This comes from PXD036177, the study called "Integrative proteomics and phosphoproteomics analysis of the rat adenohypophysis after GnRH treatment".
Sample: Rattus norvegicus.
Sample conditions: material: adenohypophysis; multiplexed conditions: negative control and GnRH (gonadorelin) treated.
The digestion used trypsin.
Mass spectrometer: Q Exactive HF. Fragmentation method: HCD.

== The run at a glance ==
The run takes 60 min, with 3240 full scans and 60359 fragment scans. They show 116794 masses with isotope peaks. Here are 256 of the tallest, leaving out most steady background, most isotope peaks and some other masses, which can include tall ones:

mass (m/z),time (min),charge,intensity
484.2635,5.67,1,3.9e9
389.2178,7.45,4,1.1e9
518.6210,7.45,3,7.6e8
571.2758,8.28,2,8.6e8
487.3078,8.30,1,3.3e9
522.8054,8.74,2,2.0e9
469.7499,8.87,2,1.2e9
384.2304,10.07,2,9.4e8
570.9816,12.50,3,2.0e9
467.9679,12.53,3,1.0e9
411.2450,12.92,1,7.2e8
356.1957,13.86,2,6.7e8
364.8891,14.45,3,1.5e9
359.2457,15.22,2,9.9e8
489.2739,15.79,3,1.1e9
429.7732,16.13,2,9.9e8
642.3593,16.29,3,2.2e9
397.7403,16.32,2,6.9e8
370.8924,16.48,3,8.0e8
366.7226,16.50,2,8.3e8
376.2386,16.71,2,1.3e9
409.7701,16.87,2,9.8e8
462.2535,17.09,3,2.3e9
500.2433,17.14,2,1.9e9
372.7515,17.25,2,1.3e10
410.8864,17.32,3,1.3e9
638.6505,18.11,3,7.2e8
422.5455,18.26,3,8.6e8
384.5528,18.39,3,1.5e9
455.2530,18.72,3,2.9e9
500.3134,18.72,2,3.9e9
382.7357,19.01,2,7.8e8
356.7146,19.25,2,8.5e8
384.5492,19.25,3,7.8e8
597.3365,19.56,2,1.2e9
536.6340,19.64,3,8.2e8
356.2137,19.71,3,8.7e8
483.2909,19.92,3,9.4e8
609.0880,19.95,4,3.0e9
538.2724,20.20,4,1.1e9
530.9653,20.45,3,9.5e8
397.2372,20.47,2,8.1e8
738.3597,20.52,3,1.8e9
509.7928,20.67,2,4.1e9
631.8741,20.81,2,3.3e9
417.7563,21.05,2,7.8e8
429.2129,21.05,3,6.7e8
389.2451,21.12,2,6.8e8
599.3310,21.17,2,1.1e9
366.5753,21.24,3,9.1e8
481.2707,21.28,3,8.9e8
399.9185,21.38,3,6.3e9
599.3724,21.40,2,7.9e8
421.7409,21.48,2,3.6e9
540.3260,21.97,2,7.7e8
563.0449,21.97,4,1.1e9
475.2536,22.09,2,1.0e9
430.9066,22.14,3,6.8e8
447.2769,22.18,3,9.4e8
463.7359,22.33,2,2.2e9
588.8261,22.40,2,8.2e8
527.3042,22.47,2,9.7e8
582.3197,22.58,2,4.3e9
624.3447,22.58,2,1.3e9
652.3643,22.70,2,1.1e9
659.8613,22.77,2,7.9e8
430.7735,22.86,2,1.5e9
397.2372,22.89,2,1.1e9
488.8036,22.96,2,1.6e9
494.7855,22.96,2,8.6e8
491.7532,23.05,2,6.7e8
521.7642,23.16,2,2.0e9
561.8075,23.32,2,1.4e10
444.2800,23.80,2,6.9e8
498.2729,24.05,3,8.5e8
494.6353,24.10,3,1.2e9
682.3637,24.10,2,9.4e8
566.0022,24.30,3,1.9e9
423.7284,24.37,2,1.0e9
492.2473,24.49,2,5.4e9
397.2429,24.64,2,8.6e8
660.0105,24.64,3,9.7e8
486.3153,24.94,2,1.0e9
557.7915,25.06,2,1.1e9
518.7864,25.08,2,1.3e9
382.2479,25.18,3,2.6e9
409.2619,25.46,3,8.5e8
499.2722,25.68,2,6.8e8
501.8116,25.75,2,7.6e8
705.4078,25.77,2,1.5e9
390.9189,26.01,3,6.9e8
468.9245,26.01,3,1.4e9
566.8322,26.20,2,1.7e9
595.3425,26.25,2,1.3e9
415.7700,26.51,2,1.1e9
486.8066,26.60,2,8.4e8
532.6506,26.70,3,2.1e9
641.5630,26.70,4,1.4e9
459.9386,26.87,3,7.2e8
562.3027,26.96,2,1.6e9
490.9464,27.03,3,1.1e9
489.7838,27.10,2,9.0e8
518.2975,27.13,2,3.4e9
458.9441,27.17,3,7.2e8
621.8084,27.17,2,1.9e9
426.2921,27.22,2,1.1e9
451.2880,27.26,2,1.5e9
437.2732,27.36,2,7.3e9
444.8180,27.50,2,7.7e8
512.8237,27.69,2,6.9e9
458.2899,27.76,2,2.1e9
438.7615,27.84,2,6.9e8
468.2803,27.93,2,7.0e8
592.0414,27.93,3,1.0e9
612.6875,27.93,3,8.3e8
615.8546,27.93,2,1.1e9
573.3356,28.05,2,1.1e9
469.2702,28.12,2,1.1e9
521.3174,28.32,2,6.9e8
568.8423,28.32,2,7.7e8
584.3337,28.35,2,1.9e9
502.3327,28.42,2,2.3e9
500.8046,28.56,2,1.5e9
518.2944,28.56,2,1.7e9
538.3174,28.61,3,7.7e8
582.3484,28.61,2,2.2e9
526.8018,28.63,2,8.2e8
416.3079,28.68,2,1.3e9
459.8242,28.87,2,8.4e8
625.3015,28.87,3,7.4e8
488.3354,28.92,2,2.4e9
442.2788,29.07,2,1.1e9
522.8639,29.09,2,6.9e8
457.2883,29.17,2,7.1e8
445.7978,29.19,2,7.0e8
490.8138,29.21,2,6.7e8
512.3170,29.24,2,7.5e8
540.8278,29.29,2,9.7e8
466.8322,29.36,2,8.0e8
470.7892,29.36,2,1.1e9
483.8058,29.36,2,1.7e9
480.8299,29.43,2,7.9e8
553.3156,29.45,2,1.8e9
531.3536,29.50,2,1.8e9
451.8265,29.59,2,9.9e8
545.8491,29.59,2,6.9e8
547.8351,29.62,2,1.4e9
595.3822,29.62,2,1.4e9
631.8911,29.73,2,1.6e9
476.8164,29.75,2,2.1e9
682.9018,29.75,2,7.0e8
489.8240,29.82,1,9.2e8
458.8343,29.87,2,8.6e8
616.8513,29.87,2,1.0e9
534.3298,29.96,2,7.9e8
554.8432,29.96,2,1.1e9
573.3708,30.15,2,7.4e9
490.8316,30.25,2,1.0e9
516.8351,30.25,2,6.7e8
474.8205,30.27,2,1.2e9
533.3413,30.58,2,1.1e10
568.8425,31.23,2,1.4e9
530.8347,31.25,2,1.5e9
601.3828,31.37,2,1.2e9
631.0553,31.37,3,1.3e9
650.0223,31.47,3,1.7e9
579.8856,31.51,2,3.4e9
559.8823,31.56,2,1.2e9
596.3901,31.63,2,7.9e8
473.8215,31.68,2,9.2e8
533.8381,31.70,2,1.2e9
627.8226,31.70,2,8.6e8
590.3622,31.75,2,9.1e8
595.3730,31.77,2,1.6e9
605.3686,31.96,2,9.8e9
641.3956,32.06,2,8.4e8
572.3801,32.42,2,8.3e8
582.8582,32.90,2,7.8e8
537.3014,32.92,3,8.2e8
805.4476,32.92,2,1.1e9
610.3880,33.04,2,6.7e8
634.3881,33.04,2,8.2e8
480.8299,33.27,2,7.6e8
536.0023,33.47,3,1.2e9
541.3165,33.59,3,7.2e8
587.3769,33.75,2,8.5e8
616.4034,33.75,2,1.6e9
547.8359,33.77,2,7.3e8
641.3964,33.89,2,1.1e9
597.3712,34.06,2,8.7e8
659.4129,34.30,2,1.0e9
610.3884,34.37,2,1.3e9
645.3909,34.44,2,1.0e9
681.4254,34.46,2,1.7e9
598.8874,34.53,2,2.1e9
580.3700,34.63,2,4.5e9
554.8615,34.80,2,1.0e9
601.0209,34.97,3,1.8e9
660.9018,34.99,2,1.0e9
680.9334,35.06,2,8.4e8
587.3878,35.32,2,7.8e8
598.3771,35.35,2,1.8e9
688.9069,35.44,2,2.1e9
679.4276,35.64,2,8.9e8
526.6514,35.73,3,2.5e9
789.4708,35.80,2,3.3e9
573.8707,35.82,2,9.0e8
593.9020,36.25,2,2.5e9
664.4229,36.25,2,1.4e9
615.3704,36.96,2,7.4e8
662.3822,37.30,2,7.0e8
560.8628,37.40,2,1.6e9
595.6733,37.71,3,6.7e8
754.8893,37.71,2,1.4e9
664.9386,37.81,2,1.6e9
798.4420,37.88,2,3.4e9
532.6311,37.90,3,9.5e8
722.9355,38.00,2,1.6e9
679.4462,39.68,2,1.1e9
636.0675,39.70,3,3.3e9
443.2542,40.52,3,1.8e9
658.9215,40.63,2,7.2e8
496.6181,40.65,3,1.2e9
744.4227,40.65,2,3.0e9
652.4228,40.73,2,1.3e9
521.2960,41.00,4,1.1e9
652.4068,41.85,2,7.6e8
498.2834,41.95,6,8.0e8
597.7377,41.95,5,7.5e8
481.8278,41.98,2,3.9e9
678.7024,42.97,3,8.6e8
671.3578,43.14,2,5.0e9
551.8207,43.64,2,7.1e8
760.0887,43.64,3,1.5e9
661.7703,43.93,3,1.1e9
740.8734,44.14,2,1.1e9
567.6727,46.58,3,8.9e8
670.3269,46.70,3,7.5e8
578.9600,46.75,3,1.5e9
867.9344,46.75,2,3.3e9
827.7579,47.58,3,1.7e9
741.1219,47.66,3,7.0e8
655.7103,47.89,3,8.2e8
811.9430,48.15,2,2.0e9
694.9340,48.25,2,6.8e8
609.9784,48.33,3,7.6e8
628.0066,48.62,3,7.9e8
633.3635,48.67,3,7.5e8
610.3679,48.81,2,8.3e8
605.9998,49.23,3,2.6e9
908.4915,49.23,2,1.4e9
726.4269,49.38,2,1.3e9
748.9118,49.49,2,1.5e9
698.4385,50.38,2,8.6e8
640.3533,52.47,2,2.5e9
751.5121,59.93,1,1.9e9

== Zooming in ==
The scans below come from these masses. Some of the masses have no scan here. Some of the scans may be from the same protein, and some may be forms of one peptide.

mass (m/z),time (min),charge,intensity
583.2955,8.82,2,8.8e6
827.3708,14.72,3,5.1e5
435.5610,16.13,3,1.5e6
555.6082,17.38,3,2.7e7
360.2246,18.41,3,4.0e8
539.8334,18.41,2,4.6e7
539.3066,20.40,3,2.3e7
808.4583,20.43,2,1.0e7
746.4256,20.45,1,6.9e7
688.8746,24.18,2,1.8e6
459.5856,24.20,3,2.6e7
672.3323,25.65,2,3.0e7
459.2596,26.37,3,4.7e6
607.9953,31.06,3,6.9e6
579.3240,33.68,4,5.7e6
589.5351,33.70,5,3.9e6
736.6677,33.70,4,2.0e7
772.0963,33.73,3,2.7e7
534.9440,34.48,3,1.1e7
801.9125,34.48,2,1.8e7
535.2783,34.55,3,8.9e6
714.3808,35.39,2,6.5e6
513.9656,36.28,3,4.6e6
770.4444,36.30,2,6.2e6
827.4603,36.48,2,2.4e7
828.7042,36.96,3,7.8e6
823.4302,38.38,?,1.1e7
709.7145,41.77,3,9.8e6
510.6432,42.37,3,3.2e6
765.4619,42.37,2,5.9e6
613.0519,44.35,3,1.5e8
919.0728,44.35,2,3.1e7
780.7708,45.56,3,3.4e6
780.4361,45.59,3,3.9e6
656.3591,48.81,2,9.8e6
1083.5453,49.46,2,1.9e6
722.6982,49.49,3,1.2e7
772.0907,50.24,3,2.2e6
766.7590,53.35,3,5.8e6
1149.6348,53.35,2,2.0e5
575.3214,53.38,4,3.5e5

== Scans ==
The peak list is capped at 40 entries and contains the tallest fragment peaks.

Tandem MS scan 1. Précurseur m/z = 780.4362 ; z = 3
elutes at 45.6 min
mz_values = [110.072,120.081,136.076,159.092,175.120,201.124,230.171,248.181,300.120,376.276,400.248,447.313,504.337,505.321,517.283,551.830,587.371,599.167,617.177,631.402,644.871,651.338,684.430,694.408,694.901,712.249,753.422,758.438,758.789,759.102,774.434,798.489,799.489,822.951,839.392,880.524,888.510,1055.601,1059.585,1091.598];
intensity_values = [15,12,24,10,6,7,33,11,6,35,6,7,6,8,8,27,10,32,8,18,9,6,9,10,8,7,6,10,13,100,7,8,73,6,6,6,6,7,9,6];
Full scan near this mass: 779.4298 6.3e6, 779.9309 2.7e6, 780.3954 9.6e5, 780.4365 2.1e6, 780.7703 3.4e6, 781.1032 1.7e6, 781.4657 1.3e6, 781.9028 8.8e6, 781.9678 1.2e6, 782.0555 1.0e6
Peptide candidates:
- [TMT6plex]-ATDLK[TMT6plex]DWVQETM[Oxidation]AK[TMT6plex], probability 0.99
Interpreted peaks: immonium W at 159.092, whole tag at 230.171, y1 at 376.276, y2 at 447.313, b3 at 517.283, b6(2+) at 551.830, y4-64 at 631.402, b7(2+) at 644.871, b8(2+) at 694.408, b9(2+) at 758.438, prec-64(3+) at 759.102, prec-18(3+) at 774.434, b10(2+) at 822.951

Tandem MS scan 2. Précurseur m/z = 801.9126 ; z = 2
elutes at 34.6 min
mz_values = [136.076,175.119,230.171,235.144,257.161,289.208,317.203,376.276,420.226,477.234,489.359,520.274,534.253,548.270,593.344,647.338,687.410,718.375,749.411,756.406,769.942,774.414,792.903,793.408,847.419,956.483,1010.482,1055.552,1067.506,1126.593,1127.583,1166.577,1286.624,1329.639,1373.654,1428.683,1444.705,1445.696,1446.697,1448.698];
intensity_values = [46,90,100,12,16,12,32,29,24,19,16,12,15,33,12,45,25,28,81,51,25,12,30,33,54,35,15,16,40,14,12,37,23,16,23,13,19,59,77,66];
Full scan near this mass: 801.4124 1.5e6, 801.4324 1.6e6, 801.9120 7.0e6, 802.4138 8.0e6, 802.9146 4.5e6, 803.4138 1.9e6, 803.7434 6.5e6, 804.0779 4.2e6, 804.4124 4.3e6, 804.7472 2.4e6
Peptide candidates:
- [TMT6plex]-SC[Carbamidomethyl]AVAEYGVYVR, probability 0.99
Interpreted peaks: immonium Y at 136.076, y1 at 175.119, whole tag at 230.171, y2-17 at 257.161, a1 at 289.208, b1 at 317.203, y3-17 at 420.226, b2 at 477.234, a3 at 520.274, b3 at 548.270, y5 at 593.344, b4 at 647.338, b5 at 718.375, y6 at 756.406, prec-18(2+) at 792.903, prec-17(2+) at 793.408, b6 at 847.419, y8 at 956.483, b7 at 1010.482, y9 at 1055.552, b8 at 1067.506, y10 at 1126.593, b9 at 1166.577, y11 at 1286.624, b10 at 1329.639

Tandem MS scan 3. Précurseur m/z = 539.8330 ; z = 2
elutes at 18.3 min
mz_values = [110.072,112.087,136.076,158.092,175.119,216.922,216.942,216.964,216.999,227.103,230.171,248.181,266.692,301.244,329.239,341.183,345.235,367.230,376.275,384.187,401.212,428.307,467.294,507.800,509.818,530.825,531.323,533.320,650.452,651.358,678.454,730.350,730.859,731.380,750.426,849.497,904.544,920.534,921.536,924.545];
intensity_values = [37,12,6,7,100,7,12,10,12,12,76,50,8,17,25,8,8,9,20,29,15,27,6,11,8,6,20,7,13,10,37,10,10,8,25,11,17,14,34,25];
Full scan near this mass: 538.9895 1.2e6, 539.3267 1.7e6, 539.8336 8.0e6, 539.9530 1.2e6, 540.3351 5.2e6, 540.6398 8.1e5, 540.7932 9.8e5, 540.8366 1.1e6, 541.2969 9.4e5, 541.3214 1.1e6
Peptide candidates:
- [TMT6plex]-VVLHPER, probability 0.85
- none of these, probability 0.15
Interpreted peaks: immonium H at 110.072, immonium R-17 at 112.087, y1-17 at 158.092, y1 at 175.119, int PE at 227.103, whole tag at 230.171, a1 at 301.244, b1 at 329.239, y3-17 at 384.187, y3 at 401.212, b2 at 428.307, prec-18(2+) at 530.825, prec-17(2+) at 531.323, a4 at 650.452, y5 at 651.358, b4 at 678.454, y6 at 750.426, b6 at 904.544

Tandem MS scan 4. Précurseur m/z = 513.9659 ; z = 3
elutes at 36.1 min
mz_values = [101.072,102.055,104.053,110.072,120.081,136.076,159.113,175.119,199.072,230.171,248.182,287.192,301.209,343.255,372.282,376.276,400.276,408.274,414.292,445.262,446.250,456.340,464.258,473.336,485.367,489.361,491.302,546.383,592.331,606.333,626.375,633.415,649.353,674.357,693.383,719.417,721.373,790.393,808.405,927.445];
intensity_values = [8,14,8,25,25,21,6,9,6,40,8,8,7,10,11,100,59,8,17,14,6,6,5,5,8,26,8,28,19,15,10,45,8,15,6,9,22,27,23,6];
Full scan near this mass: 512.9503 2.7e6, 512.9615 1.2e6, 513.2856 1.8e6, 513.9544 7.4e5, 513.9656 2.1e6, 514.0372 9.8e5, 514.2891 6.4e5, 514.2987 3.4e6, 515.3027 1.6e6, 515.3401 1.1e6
Peptide candidates:
- [TMT6plex]-GGTFESVSGIK[TMT6plex], probability 0.99
Interpreted peaks: immonium E at 102.055, immonium F at 120.081, whole tag at 230.171, b1 at 287.192, y1 at 376.276, b3 at 445.262, y2 at 489.361, y3 at 546.383, b4 at 592.331, y4 at 633.415, a5 at 693.383, b5 at 721.373, b6-18 at 790.393, b6 at 808.405

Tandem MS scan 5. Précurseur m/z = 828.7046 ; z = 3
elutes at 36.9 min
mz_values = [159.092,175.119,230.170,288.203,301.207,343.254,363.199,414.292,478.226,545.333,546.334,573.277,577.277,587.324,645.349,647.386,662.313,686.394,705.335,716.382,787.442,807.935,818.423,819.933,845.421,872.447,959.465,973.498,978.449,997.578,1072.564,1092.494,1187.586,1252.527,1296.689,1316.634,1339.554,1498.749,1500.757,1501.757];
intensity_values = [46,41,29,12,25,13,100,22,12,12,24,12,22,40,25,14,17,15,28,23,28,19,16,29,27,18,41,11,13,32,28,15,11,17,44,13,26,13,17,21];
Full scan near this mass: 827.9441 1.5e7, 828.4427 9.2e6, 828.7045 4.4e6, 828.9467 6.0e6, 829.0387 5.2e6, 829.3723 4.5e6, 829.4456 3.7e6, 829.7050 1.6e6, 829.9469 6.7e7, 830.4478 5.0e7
Peptide candidates:
- [TMT6plex]-ESAQAENWSC[Carbamidomethyl]NC[Carbamidomethyl]IQC[Carbamidomethyl]ELR, probability 0.99
Interpreted peaks: immonium W at 159.092, y1 at 175.119, whole tag at 230.170, y2 at 288.203, y4 at 577.277, y5 at 705.335, b5 at 716.382, y6 at 818.423, b6 at 845.421, b7 at 959.465, y7 at 978.449, y8 at 1092.494, y9 at 1252.527, y10 at 1339.554

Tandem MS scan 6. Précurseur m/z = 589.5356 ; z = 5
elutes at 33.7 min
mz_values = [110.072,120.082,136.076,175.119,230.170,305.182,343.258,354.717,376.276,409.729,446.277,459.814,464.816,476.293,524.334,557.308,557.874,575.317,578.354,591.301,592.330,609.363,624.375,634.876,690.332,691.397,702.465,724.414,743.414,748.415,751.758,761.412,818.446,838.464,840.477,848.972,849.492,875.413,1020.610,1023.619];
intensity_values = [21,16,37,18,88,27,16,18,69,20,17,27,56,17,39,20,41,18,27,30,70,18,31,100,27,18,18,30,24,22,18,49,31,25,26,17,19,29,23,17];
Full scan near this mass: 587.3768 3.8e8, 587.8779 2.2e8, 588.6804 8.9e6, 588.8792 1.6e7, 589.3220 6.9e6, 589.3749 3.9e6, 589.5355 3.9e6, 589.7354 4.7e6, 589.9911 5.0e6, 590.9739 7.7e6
Peptide candidates:
- [TMT6plex]-YAAGVGYK[TMT6plex]PMAEAEEANK[TMT6plex]K[TMT6plex], probability 0.99
Interpreted peaks: immonium Y at 136.076, whole tag at 230.170, y1 at 376.276, y4(2+) at 459.814, y5(2+) at 524.334, int GYK[TMT6plex] at 578.354, b4 at 592.330, y7(2+) at 624.375, b8(2+) at 634.876, b5 at 691.397, y9(2+) at 724.414, b6 at 748.415, y14(3+) at 751.758, y11(2+) at 838.464, b12(2+) at 848.972

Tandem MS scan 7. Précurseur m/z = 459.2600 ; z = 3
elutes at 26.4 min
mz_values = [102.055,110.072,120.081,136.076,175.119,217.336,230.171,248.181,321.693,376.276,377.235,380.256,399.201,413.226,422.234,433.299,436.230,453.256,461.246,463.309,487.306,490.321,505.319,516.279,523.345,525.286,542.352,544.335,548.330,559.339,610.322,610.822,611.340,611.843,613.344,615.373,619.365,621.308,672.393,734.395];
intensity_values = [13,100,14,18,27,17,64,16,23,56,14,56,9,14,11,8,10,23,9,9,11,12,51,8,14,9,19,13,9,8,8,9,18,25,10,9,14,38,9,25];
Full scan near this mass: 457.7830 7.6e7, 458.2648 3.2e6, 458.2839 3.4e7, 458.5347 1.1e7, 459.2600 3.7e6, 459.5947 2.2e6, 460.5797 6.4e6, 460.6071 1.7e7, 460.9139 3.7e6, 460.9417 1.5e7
Peptide candidates:
- [TMT6plex]-FLEN[Deamidated]HEK[TMT6plex], probability 0.99
Interpreted peaks: immonium E at 102.055, immonium H at 110.072, immonium F at 120.081, whole tag at 230.171, y3(2+) at 321.693, y1 at 376.276, b1 at 377.235, b5(2+) at 436.230, prec-18(3+) at 453.256, y2-18 at 487.306, b2 at 490.321, y2 at 505.319, b3 at 619.365, b4 at 734.395

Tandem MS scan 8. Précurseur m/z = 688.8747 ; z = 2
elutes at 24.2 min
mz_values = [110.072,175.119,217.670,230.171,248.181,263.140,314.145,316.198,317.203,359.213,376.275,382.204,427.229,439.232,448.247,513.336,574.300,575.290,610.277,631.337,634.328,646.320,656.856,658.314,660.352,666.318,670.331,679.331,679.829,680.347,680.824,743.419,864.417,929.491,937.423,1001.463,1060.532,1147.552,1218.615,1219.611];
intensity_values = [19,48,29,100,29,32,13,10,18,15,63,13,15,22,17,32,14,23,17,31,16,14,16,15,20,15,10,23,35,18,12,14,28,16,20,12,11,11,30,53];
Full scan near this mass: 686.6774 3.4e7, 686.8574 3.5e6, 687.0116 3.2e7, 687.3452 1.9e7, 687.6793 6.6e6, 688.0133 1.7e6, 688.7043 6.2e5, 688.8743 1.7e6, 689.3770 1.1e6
Peptide candidates:
- [TMT6plex]-SMWTEHK[TMT6plex], probability 0.95
Interpreted peaks: immonium H at 110.072, whole tag at 230.171, b1 at 317.203, y1 at 376.275, b2 at 448.247, y2 at 513.336, b3 at 634.328, prec-17(2+) at 680.347, y4 at 743.419, b5 at 864.417, y5 at 929.491, b6 at 1001.463, y6 at 1060.532

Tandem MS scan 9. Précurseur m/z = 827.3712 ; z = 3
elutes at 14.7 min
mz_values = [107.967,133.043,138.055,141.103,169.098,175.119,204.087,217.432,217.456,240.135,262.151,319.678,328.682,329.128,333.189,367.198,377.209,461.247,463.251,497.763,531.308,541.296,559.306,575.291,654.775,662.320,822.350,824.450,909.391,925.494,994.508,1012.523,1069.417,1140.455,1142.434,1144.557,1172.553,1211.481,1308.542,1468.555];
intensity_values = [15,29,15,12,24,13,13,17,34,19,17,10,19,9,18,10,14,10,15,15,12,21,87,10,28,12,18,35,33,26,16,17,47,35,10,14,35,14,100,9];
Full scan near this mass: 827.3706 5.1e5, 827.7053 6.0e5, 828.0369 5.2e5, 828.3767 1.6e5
Peptide candidates:
- [TMT6plex]-AGGGSPPATSC[Carbamidomethyl]PAAC[Carbamidomethyl]SC[Carbamidomethyl]SNQASR, probability 0.99
Interpreted peaks: immonium C(cam) at 133.043, int PA-28 at 141.103, int PA at 169.098, y1 at 175.119, int PAA at 240.135, y2 at 262.151, int C[Carbamidomethyl]PA at 329.128, y3 at 333.189, int PPAT at 367.198, y4 at 461.247, a5 at 531.308, b5-18 at 541.296, b5 at 559.306, y5 at 575.291, y12(2+) at 654.775, y6 at 662.320, y7 at 822.350, b8 at 824.450, y8 at 909.391, b9 at 925.494, b10-18 at 994.508, b10 at 1012.523, y9 at 1069.417, y10 at 1140.455, a11 at 1144.557, b11 at 1172.553, y11 at 1211.481, y12 at 1308.542, y13 at 1468.555

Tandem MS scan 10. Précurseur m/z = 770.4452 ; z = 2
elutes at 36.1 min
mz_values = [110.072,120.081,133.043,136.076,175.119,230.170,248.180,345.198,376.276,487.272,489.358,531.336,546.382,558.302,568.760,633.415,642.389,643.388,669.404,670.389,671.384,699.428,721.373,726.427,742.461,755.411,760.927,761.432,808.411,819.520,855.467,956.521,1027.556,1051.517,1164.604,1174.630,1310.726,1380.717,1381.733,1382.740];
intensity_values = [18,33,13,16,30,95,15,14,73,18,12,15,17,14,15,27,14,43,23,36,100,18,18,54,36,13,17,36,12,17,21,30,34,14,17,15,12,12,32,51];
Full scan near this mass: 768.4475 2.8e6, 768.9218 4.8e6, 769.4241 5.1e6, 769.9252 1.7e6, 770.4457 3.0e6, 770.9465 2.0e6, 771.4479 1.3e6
Same neutral mass as scan 4, at another charge and at about the same time. Recurring here: that scan's b5, b6, y1, y2, y3 and y4.
Peptide candidates:
- [TMT6plex]-GGTFESVSGIK[TMT6plex], probability 0.99
Interpreted peaks: immonium F at 120.081, whole tag at 230.170, y1 at 376.276, y2 at 489.358, y3 at 546.382, y4 at 633.415, b5 at 721.373, prec-18(2+) at 761.432, b6 at 808.411, y6 at 819.520, b9 at 1051.517, b10 at 1164.604

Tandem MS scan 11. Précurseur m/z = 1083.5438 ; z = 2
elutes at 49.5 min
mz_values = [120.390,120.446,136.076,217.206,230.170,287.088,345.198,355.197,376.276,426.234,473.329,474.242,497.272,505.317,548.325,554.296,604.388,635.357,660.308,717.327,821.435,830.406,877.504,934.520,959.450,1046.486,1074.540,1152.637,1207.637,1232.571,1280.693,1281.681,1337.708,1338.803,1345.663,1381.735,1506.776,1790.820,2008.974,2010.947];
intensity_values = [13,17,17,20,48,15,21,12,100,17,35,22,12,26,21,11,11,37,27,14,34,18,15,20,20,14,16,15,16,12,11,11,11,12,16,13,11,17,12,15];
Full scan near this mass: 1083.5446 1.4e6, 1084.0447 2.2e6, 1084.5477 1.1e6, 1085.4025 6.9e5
Peptide candidates:
- [TMT6plex]-DEGEGIESWLWSGDK[TMT6plex], probability 0.99
Interpreted peaks: whole tag at 230.170, b1 at 345.198, y1 at 376.276, b2 at 474.242, y3 at 548.325, y4 at 635.357, b4 at 660.308, b5 at 717.327, y5 at 821.435, b6 at 830.406, y6 at 934.520, b7 at 959.450, b8 at 1046.486, prec-18(2+) at 1074.540, y8 at 1207.637, b9 at 1232.571, b10 at 1345.663, y11 at 1506.776, b14 at 1790.820

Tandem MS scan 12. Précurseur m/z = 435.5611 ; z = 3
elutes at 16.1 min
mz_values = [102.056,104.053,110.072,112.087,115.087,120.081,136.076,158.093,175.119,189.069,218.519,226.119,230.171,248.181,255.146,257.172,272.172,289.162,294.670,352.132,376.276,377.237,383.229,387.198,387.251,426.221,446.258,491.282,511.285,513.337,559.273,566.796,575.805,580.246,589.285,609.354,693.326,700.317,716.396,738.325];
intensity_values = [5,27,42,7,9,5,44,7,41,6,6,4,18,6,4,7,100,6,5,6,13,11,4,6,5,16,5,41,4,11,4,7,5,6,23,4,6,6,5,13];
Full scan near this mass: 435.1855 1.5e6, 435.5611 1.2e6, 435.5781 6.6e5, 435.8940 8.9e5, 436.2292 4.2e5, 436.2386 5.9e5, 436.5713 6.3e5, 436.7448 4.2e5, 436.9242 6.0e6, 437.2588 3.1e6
Peptide candidates:
- [TMT6plex]-FNPQYHNR, probability 0.99
Interpreted peaks: immonium H at 110.072, immonium R-17 at 112.087, immonium F at 120.081, immonium Y at 136.076, y1-17 at 158.093, y1 at 175.119, int PQ at 226.119, whole tag at 230.171, y2 at 289.162, b1 at 377.237, y3 at 426.221, b2 at 491.282, y4 at 589.285, y5-17 at 700.317, b4 at 716.396

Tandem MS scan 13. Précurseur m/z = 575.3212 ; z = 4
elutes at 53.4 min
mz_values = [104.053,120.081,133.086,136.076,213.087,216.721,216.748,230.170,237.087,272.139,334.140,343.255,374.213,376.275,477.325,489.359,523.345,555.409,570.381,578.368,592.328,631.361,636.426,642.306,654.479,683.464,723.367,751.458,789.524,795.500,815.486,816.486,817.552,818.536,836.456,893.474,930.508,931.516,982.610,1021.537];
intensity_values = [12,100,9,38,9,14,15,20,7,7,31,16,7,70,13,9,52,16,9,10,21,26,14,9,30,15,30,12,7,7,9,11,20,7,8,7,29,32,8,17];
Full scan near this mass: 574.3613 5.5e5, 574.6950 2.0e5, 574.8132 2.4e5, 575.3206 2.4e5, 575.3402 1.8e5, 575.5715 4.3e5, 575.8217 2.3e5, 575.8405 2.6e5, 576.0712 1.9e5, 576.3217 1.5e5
Peptide candidates:
- [TMT6plex]-FTNMLGQPGSTALDLFK[TMT6plex], probability 0.99
Interpreted peaks: immonium M at 104.053, immonium F at 120.081, whole tag at 230.170, y1 at 376.275, y2 at 523.345, b3 at 592.328, y3 at 636.426, b4 at 723.367, y4 at 751.458, b5 at 836.456, b6 at 893.474, b7 at 1021.537

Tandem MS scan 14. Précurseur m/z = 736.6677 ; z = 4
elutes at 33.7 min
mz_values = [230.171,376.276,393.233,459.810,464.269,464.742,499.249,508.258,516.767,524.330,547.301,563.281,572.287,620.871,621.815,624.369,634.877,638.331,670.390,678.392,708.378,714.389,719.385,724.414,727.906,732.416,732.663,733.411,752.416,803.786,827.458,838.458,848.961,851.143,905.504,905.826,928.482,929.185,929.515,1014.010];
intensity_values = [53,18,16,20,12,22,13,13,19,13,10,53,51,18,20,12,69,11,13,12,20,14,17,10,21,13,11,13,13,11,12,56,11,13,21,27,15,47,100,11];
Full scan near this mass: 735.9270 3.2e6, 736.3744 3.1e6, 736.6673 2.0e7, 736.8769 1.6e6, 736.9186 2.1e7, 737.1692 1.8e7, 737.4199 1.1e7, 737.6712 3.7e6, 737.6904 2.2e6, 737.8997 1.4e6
The same neutral mass as scan 6, at another charge and at about the same time. Recurring here: scan 6's b8(2+), b12(2+), y1, y4(2+), y5(2+), y7(2+), y9(2+) and y11(2+).
Peptide candidates:
- [TMT6plex]-YAAGVGYK[TMT6plex]PMAEAEEANK[TMT6plex]K[TMT6plex], probability 0.99
Interpreted peaks: whole tag at 230.171, y1 at 376.276, b1 at 393.233, y4(2+) at 459.810, b2 at 464.269, y5(2+) at 524.330, y7(2+) at 624.369, b8(2+) at 634.877, y12(3+) at 678.392, y9(2+) at 724.414, prec-17(4+) at 732.416, prec-17(4+) M+1 at 732.663, y16(3+) at 803.786, y17(3+) at 827.458, y11(2+) at 838.458, b12(2+) at 848.961, y18(3+) at 851.143

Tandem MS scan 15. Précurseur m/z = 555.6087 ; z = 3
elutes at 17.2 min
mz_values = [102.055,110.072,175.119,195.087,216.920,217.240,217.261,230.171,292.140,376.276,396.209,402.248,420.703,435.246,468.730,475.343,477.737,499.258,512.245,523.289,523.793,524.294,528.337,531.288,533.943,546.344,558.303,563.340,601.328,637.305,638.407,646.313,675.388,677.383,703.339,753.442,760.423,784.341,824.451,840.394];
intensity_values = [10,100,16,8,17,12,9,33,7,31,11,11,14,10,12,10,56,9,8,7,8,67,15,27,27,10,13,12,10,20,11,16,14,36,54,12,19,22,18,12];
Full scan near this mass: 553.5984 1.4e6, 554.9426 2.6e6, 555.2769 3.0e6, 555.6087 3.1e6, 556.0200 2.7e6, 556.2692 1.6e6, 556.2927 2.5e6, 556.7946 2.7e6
Peptide candidates: no reliable match

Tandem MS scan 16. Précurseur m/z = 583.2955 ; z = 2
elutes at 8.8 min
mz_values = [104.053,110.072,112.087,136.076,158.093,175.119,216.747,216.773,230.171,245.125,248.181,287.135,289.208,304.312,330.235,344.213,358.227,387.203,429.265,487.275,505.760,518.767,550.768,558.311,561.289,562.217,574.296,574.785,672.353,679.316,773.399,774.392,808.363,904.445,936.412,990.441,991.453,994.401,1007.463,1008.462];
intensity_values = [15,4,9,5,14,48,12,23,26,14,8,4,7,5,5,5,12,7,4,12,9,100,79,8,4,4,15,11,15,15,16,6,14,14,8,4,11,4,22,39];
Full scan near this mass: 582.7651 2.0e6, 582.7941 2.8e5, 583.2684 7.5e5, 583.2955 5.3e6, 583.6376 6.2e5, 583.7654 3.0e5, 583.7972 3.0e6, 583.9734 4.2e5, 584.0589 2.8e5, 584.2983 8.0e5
Peptide candidates:
- [TMT6plex]-QEANTMSR, probability 0.95
Interpreted peaks: immonium M at 104.053, immonium R-17 at 112.087, y1-17 at 158.093, y1 at 175.119, whole tag at 230.171, y2-17 at 245.125, int ANT at 287.135, a1 at 330.235, b1 at 358.227, b2 at 487.275, b3 at 558.311, prec-18(2+) at 574.296, prec-17(2+) at 574.785, b4 at 672.353, y6 at 679.316, b5 at 773.399, y7 at 808.363, b6 at 904.445, b7 at 991.453

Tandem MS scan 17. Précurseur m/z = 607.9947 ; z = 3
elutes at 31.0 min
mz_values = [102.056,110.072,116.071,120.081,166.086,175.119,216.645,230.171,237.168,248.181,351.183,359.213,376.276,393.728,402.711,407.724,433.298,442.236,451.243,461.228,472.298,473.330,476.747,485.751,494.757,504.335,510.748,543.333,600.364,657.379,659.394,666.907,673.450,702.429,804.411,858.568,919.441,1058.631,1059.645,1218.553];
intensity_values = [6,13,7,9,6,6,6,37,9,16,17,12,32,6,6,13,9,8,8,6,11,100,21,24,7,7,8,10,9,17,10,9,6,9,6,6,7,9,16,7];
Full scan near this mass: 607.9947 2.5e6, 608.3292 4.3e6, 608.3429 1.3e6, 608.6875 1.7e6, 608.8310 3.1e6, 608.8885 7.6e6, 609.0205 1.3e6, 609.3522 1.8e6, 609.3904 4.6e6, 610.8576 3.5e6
Peptide candidates:
- [TMT6plex]-ELANM[Oxidation]DTESIPK[TMT6plex], probability 0.99
Interpreted peaks: immonium E at 102.056, whole tag at 230.171, y2(2+) at 237.168, b1 at 359.213, y1 at 376.276, b2 at 472.298, y2 at 473.330, b3 at 543.333, b4 at 657.379, y4 at 673.450, b5 at 804.411, b6 at 919.441, b9-18 at 1218.553

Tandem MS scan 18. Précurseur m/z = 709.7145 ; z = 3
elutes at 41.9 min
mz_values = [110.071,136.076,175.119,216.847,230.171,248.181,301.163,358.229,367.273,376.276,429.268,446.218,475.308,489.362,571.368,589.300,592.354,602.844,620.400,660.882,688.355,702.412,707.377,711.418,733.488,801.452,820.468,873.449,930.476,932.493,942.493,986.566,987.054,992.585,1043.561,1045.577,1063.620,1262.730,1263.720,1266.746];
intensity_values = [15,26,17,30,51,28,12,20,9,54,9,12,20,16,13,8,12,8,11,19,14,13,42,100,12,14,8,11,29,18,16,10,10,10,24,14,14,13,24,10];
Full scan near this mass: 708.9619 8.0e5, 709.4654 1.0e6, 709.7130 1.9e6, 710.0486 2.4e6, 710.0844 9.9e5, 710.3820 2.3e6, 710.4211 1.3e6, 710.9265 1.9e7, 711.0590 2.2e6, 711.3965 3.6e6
Peptide candidates:
- [TMT6plex]-LQTEGDGIYTLN[Deamidated]SEK[TMT6plex], probability 0.98
Interpreted peaks: immonium Y at 136.076, whole tag at 230.171, y1 at 376.276, y3 at 592.354, y4 at 707.377, y5 at 820.468, b6 at 873.449, b7 at 930.476, b8 at 1043.561

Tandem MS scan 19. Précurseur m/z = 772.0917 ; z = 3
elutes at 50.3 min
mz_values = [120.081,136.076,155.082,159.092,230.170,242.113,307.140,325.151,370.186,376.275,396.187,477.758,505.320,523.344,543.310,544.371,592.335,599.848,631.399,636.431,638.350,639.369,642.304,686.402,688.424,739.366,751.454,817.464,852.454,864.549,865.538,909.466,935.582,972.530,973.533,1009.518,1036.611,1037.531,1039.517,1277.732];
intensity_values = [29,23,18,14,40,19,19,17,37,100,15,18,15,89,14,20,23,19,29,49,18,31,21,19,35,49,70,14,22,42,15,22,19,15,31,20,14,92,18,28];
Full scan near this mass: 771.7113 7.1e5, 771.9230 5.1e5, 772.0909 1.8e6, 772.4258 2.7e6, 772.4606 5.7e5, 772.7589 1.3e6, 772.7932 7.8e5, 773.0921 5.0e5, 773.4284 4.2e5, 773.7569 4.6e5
Compared with scan 13, this peptide measures about 16.00 Da heavier. Shared peaks include that scan's b3, y1, y2, y3 and y4. Moved by the same mass: scan 13's b4 to 739.366, b5 to 852.454, b6 to 909.466, b7 to 1037.531.
Peptide candidates:
- [TMT6plex]-FTNM[Oxidation]LGQPGSTALDLFK[TMT6plex], probability 0.99
Interpreted peaks: immonium F at 120.081, int PG at 155.082, whole tag at 230.170, int PGS at 242.113, y1 at 376.275, y2 at 523.344, b3 at 592.335, y3 at 636.431, y10(2+) at 639.369, b4 at 739.366, y4 at 751.454, b5 at 852.454, y5 at 864.549, b6 at 909.466, y6 at 935.582, b7-64 at 973.533, y7 at 1036.611, b7 at 1037.531, y10 at 1277.732

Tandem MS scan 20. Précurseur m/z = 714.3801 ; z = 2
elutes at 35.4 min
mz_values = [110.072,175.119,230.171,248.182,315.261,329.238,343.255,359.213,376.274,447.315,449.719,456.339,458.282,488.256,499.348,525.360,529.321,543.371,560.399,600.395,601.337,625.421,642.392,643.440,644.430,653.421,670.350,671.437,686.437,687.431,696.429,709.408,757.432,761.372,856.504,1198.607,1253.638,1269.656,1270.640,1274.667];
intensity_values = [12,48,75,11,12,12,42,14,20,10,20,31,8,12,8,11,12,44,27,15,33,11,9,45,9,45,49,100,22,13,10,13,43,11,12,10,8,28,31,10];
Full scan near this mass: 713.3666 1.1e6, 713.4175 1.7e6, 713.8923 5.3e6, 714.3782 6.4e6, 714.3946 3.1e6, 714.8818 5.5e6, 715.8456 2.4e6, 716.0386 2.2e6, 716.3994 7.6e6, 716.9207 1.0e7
Peptide candidates:
- [TMT6plex]-AAEMEHLLER, probability 0.65
- none of these, probability 0.35
Interpreted peaks: immonium H at 110.072, y1 at 175.119, whole tag at 230.171, b6(2+) at 449.719, b5 at 761.372, b9 at 1253.638

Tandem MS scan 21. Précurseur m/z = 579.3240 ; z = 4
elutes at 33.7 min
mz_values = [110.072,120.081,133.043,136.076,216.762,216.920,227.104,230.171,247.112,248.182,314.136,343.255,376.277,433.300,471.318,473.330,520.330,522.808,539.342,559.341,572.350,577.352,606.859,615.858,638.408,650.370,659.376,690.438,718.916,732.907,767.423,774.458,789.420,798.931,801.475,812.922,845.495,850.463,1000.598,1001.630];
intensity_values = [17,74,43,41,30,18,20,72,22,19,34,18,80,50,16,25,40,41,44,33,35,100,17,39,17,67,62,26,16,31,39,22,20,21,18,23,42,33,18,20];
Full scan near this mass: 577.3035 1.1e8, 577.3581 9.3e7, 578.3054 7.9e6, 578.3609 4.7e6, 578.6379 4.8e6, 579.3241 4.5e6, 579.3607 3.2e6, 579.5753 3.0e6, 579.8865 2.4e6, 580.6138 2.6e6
Peptide candidates:
- [TMT6plex]-AK[TMT6plex]EEQVSSFC[Carbamidomethyl]LGSGK[TMT6plex], probability 0.99
Interpreted peaks: immonium F at 120.081, immonium C(cam) at 133.043, whole tag at 230.171, y1 at 376.277, y2 at 433.300, y3 at 520.330, b5(2+) at 522.808, y4-18 at 559.341, b6(2+) at 572.350, y4 at 577.352, b7-18(2+) at 606.859, b7(2+) at 615.858, b8-18(2+) at 650.370, b8(2+) at 659.376, y5 at 690.438, b9(2+) at 732.907, b10(2+) at 812.922, y6 at 850.463

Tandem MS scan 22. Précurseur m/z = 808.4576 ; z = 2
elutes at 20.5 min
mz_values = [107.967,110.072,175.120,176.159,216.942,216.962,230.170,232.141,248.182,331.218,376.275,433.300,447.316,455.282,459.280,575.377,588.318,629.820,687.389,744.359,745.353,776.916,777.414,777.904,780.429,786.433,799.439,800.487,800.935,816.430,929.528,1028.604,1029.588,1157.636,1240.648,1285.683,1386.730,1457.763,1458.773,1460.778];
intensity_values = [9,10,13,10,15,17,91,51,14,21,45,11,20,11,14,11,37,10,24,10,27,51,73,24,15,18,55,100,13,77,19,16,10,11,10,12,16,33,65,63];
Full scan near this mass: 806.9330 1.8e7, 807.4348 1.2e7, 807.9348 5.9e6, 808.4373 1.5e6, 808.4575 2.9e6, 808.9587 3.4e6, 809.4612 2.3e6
Peptide candidates:
- [TMT6plex]-TGAEVEPGAQAK[TMT6plex], probability 0.99
Interpreted peaks: whole tag at 230.170, b1 at 331.218, y1 at 376.275, y2 at 447.316, b3 at 459.280, y3 at 575.377, b4 at 588.318, b5 at 687.389, prec-18(2+) at 799.439, y6 at 800.487, b6 at 816.430, y7 at 929.528, y8 at 1028.604, y9 at 1157.636, b11 at 1240.648, y11 at 1285.683

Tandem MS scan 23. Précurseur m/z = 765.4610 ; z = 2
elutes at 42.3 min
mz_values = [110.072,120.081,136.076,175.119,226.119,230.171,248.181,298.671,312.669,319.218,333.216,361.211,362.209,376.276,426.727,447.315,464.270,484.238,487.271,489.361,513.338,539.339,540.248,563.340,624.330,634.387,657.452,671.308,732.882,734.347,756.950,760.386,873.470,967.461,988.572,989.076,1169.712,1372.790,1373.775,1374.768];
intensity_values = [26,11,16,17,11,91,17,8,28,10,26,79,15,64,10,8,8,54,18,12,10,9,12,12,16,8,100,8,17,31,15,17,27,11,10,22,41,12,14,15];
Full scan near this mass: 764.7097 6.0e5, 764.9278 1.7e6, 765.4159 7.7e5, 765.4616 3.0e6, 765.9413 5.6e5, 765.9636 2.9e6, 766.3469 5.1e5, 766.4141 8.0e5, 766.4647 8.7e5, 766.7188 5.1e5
Peptide candidates:
- [TMT6plex]-MPNSTIPALK[TMT6plex], probability 0.99
Interpreted peaks: whole tag at 230.171, a1 at 333.216, b1 at 361.211, y1 at 376.276, y2 at 489.361, y4 at 657.452, prec-17(2+) at 756.950, b5 at 760.386, b6 at 873.470, y9 at 1169.712

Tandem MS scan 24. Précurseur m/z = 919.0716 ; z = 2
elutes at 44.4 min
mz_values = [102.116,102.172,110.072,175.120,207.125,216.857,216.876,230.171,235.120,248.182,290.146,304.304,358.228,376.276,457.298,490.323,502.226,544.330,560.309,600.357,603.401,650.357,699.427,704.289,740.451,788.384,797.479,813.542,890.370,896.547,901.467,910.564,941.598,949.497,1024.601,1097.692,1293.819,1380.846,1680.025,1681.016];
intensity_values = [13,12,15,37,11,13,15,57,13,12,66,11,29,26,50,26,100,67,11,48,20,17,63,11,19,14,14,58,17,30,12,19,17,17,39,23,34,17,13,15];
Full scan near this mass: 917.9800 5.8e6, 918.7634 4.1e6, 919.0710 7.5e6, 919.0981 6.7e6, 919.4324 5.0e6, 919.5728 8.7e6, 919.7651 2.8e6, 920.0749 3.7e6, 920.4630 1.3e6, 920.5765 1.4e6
Peptide candidates:
- [TMT6plex]-GAVSPVGVQPILNK[TMT6plex], probability 0.99
Interpreted peaks: whole tag at 230.171, b2 at 358.228, y1 at 376.276, b3 at 457.298, y2 at 490.323, b4 at 544.330, y3 at 603.401, b6 at 740.451, b7 at 797.479, y5 at 813.542, b8 at 896.547, prec-17(2+) at 910.564, y6 at 941.598, b9 at 1024.601, y8 at 1097.692, y10 at 1293.819, y11 at 1380.846
Likely also present: [TMT6plex]-LQEVPHEGPM[Oxidation]C[Carbamidomethyl]DLLWSDPDDR/3 at m/z 918.77, with y1 at 175.120, y2 at 290.146, y4 at 502.226, b3 at 600.357, b4 at 699.427, y6 at 704.289, y7 at 890.370

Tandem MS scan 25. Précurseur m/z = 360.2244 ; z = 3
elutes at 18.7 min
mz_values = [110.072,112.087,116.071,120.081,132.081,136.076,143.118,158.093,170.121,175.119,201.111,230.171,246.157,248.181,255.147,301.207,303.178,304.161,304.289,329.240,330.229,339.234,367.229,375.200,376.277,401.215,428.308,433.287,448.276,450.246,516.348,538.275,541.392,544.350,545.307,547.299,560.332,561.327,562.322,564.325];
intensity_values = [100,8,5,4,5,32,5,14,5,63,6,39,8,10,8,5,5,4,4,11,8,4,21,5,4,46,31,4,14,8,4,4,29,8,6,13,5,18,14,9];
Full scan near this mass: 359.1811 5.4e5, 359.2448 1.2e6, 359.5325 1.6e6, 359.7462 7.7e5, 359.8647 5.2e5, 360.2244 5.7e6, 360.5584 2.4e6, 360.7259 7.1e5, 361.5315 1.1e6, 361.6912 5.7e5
Same neutral mass as scan 3, in a different charge state and at about the same time. The peaks in common include that scan's b1, b2, y1 and y3.
Peptide candidates:
- [TMT6plex]-VVLHPER, probability 0.98
Interpreted peaks: immonium H at 110.072, immonium R-17 at 112.087, y1-17 at 158.093, y1 at 175.119, y3(2+) at 201.111, whole tag at 230.171, y2 at 304.161, b1 at 329.240, y3 at 401.215, b2 at 428.308, y4 at 538.275, b3 at 541.392

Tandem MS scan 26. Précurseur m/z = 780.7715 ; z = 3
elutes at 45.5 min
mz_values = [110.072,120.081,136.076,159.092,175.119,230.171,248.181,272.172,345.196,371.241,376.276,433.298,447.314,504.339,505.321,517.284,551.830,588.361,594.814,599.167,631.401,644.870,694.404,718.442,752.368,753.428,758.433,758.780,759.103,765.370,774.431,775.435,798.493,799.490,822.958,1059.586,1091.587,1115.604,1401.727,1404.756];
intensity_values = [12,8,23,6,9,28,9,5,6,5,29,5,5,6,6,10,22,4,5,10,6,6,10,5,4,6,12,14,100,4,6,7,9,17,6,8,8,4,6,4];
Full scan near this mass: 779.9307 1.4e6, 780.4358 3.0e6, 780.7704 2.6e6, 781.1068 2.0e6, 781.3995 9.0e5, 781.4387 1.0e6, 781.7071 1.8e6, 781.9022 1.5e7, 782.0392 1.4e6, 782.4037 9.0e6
Peptide candidates: no reliable match

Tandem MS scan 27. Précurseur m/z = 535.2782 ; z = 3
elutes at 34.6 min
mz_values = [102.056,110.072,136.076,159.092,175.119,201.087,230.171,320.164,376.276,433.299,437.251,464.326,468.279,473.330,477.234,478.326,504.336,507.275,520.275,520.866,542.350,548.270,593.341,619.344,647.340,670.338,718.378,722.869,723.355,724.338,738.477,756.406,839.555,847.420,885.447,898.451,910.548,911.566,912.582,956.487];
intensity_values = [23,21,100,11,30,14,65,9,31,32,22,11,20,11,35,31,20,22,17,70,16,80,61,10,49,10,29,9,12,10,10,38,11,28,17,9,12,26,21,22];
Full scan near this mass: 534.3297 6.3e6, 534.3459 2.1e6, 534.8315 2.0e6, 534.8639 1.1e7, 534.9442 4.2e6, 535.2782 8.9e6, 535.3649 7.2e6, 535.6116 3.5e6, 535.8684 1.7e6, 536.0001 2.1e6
Peptide candidates:
- [TMT6plex]-SC[Carbamidomethyl]AVAEYGVYVR as its M+1 isotope, probability 0.99
Interpreted peaks: immonium E at 102.056, immonium Y at 136.076, y1 at 175.119, int AE at 201.087, whole tag at 230.171, int YGV at 320.164, y3 at 437.251, b2 at 477.234, a3 at 520.275, b3 at 548.270, y5 at 593.341, a4 at 619.344, b4 at 647.340, b5 at 718.378, y6 at 756.406, b6 at 847.420, y7 at 885.447, y8 at 956.487

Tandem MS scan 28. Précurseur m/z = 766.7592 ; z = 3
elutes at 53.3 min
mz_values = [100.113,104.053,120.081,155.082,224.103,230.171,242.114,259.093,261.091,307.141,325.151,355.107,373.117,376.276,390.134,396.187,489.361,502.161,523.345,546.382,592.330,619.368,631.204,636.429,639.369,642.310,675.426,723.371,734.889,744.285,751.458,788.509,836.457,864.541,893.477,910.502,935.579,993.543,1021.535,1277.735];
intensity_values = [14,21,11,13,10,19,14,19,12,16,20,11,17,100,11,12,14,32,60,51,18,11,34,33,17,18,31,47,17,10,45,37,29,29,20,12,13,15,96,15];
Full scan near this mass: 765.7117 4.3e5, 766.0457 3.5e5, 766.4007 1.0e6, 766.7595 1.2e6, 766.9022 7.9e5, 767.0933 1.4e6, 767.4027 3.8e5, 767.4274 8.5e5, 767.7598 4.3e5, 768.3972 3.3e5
The same neutral mass as scan 13, at another charge and at about the same time. Shared peaks include that scan's b4, b5, b6, b7, y1, y2, y3 and y4.
Peptide candidates:
- [TMT6plex]-FTNMLGQPGSTALDLFK[TMT6plex], probability 0.99
Interpreted peaks: immonium M at 104.053, immonium F at 120.081, int PG at 155.082, int PGS-18 at 224.103, whole tag at 230.171, int PGS at 242.114, y1 at 376.276, y2 at 523.345, b3 at 592.330, y3 at 636.429, y10(2+) at 639.369, b4 at 723.371, y4 at 751.458, b5 at 836.457, y5 at 864.541, b6 at 893.477, y6 at 935.579, a7 at 993.543, b7 at 1021.535, y10 at 1277.735

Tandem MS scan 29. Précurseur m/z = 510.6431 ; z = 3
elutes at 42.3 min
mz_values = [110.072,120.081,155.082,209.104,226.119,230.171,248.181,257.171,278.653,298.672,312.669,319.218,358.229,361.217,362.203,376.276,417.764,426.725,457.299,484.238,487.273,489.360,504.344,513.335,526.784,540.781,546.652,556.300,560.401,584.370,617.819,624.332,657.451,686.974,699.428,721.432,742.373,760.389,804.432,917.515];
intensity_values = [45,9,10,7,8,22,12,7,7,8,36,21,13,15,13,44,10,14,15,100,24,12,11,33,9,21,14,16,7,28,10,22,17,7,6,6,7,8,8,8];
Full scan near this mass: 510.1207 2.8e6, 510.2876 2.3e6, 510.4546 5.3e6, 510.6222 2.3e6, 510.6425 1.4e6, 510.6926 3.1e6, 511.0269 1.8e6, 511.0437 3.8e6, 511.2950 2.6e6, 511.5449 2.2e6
Same neutral mass as scan 23, in a different charge state and at about the same time. Recurring here: scan 23's b1, b5, y1, y2 and y4.
Peptide candidates:
- [TMT6plex]-MPNSTIPALK[TMT6plex], probability 0.99
Interpreted peaks: whole tag at 230.171, b1 at 361.217, y1 at 376.276, y2 at 489.360, y3 at 560.401, y4 at 657.451, b5-18 at 742.373, b5 at 760.389

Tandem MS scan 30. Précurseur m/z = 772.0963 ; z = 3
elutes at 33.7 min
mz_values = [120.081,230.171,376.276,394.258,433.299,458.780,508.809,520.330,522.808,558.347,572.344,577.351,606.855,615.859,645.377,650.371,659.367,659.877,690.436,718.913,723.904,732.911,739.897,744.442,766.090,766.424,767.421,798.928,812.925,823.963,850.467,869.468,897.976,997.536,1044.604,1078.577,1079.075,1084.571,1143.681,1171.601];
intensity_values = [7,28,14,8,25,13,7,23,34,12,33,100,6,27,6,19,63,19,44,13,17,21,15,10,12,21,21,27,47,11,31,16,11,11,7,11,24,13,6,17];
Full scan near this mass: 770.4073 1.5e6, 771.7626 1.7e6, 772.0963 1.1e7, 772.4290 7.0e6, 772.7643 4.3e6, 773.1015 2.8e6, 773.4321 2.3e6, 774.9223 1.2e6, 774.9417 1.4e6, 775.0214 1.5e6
Same neutral mass as scan 21, in a different charge state and at about the same time. Recurring here: scan 21's b9(2+), b10(2+), y1, y2, y3, y4, y5 and y6.
Peptide candidates:
- [TMT6plex]-AK[TMT6plex]EEQVSSFC[Carbamidomethyl]LGSGK[TMT6plex], probability 0.99
Interpreted peaks: immonium F at 120.081, whole tag at 230.171, y1 at 376.276, b3(2+) at 394.258, y2 at 433.299, b4(2+) at 458.780, y3 at 520.330, b5(2+) at 522.808, b6(2+) at 572.344, y4 at 577.351, b7-18(2+) at 606.855, b7(2+) at 615.859, b8-18(2+) at 650.371, y5 at 690.436, b9-18(2+) at 723.904, b9(2+) at 732.911, prec-18(3+) at 766.090, prec-17(3+) at 766.424, b10(2+) at 812.925, y6 at 850.467, b11(2+) at 869.468, b12(2+) at 897.976, y7 at 997.536, b5 at 1044.604, y8 at 1084.571, b6 at 1143.681, y9 at 1171.601

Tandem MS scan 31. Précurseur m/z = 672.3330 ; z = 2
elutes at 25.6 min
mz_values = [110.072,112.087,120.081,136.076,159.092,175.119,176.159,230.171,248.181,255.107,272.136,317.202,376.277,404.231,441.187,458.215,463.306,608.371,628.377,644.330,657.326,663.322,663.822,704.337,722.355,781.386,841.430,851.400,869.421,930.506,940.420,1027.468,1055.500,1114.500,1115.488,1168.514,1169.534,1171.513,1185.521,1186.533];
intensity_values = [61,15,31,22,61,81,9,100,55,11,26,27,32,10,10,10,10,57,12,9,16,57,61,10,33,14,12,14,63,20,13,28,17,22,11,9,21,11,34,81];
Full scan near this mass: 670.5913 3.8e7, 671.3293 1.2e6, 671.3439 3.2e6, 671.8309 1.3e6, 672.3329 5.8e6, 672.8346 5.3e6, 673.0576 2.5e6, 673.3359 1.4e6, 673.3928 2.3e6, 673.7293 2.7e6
Peptide candidates:
- [TMT6plex]-SSGSSSFWNR, probability 0.99
Interpreted peaks: immonium R-17 at 112.087, immonium F at 120.081, immonium W at 159.092, y1 at 175.119, whole tag at 230.171, y2-17 at 272.136, b1 at 317.202, b2 at 404.231, y3-17 at 458.215, prec-18(2+) at 663.322, prec-17(2+) at 663.822, b6-18 at 704.337, b6 at 722.355, a7 at 841.430, b7-18 at 851.400, b7 at 869.421, y8 at 940.420, y9 at 1027.468, b8 at 1055.500, b9 at 1169.534

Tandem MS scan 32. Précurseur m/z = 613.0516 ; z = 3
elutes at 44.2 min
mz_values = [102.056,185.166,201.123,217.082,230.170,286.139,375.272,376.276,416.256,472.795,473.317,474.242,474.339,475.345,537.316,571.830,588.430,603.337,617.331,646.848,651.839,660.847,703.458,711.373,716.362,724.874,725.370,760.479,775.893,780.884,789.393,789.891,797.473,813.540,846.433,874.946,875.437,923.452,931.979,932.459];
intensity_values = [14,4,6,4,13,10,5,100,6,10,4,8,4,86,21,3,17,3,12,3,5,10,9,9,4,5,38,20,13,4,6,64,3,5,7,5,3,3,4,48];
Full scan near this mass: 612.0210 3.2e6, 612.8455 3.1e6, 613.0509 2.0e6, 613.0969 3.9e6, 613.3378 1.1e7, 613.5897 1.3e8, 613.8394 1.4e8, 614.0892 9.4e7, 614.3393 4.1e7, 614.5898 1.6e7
Same neutral mass as scan 24, in a different charge state and at about the same time. Shared peaks include scan 24's b7, y1 and y5.
Peptide candidates:
- [TMT6plex]-GAVSPVGVQPILNK[TMT6plex], probability 0.60
- [TMT6plex]-DSPK[TMT6plex]HPQLVK[TMT6plex] as its M+1 isotope, probability 0.10
- none of these, probability 0.30
Another sequence also explains some of the peaks.
Interpreted peaks, taking the likeliest candidate: whole tag at 230.170, y1 at 376.276, b7 at 797.473, y5 at 813.540

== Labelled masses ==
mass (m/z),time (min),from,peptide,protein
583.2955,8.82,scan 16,[TMT6plex]-QEANTMSR,Gprasp1
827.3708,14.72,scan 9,[TMT6plex]-AGGGSPPATSC[Carbamidomethyl]PAAC[Carbamidomethyl]SC[Carbamidomethyl]SNQASR,Lrrc4b
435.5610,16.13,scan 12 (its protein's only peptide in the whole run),[TMT6plex]-FNPQYHNR,Spats2l (rests on one peptide)
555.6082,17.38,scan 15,unknown,-
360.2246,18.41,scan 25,[TMT6plex]-VVLHPER,Hp
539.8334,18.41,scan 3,[TMT6plex]-VVLHPER,Hp
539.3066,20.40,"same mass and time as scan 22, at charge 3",[TMT6plex]-TGAEVEPGAQAK[TMT6plex],Gprasp1
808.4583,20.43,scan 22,[TMT6plex]-TGAEVEPGAQAK[TMT6plex],Gprasp1
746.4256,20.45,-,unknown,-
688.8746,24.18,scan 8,[TMT6plex]-SMWTEHK[TMT6plex],Prpf40a
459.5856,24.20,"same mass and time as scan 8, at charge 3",[TMT6plex]-SMWTEHK[TMT6plex],Prpf40a
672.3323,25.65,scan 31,[TMT6plex]-SSGSSSFWNR,Gprasp1
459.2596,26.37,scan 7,[TMT6plex]-FLEN[Deamidated]HEK[TMT6plex],Prpf40a
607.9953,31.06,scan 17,[TMT6plex]-ELANM[Oxidation]DTESIPK[TMT6plex],Gprasp1
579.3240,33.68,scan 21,[TMT6plex]-AK[TMT6plex]EEQVSSFC[Carbamidomethyl]LGSGK[TMT6plex],Gprasp1
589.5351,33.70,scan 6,[TMT6plex]-YAAGVGYK[TMT6plex]PMAEAEEANK[TMT6plex]K[TMT6plex],Gprasp1
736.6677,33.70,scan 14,[TMT6plex]-YAAGVGYK[TMT6plex]PMAEAEEANK[TMT6plex]K[TMT6plex],Gprasp1
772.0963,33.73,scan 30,[TMT6plex]-AK[TMT6plex]EEQVSSFC[Carbamidomethyl]LGSGK[TMT6plex],Gprasp1
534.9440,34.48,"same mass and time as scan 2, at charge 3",[TMT6plex]-SC[Carbamidomethyl]AVAEYGVYVR,Hp
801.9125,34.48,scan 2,[TMT6plex]-SC[Carbamidomethyl]AVAEYGVYVR,Hp
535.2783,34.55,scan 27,[TMT6plex]-SC[Carbamidomethyl]AVAEYGVYVR as its M+1 isotope,Hp
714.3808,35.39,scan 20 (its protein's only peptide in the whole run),[TMT6plex]-AAEMEHLLER (uncertain),"Syvn1, if the peptide is right (rests on one peptide)"
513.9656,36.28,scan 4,[TMT6plex]-GGTFESVSGIK[TMT6plex],Gprasp1
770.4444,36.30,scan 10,[TMT6plex]-GGTFESVSGIK[TMT6plex],Gprasp1
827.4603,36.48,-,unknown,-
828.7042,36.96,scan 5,[TMT6plex]-ESAQAENWSC[Carbamidomethyl]NC[Carbamidomethyl]IQC[Carbamidomethyl]ELR,Gprasp1
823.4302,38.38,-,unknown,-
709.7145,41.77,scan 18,[TMT6plex]-LQTEGDGIYTLN[Deamidated]SEK[TMT6plex],Hp
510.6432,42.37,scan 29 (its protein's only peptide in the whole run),[TMT6plex]-MPNSTIPALK[TMT6plex],Lpcat3 (rests on one peptide)
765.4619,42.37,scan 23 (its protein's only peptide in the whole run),[TMT6plex]-MPNSTIPALK[TMT6plex],Lpcat3 (rests on one peptide)
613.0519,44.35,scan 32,[TMT6plex]-GAVSPVGVQPILNK[TMT6plex] (uncertain),"Hp, if the peptide is right"
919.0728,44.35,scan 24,[TMT6plex]-GAVSPVGVQPILNK[TMT6plex],Hp
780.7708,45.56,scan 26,unknown,-
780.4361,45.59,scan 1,[TMT6plex]-ATDLK[TMT6plex]DWVQETM[Oxidation]AK[TMT6plex],Hp
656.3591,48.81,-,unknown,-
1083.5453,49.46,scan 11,[TMT6plex]-DEGEGIESWLWSGDK[TMT6plex],Gprasp1
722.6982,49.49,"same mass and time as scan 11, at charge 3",[TMT6plex]-DEGEGIESWLWSGDK[TMT6plex],Gprasp1
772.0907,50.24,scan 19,[TMT6plex]-FTNM[Oxidation]LGQPGSTALDLFK[TMT6plex],Prpf40a
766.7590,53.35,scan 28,[TMT6plex]-FTNMLGQPGSTALDLFK[TMT6plex],Prpf40a
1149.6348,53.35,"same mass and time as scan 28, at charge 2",[TMT6plex]-FTNMLGQPGSTALDLFK[TMT6plex],Prpf40a
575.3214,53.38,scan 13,[TMT6plex]-FTNMLGQPGSTALDLFK[TMT6plex],Prpf40a

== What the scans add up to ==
- Scans 1, 2, 3, 18, 24, 25 and 27: 5 peptides of Haptoglobin (Hp, P06866). These scans cover residues 58-72, 177-183, 264-277 and 321-346 of its 347 residues. Scan 32 may belong here too.
- Scans 4, 5, 6, 10, 11, 14, 16, 17, 21, 22, 30 and 31: 9 peptides of G-protein coupled receptor-associated sorting protein 1 (Gprasp1, Q920R4). These scans cover residues 2-13, 138-149, 195-204, 229-236, 456-470, 652-670, 825-835, 894-908 and 1082-1099 of its 1346 residues.
- Scans 7, 8, 13, 19 and 28: 3 peptides of Pre-mRNA processing factor 40 homolog A (Prpf40a, A0ABK0LZG3). These scans cover residues 159-165, 481-487 and 657-673 of its 968 residues.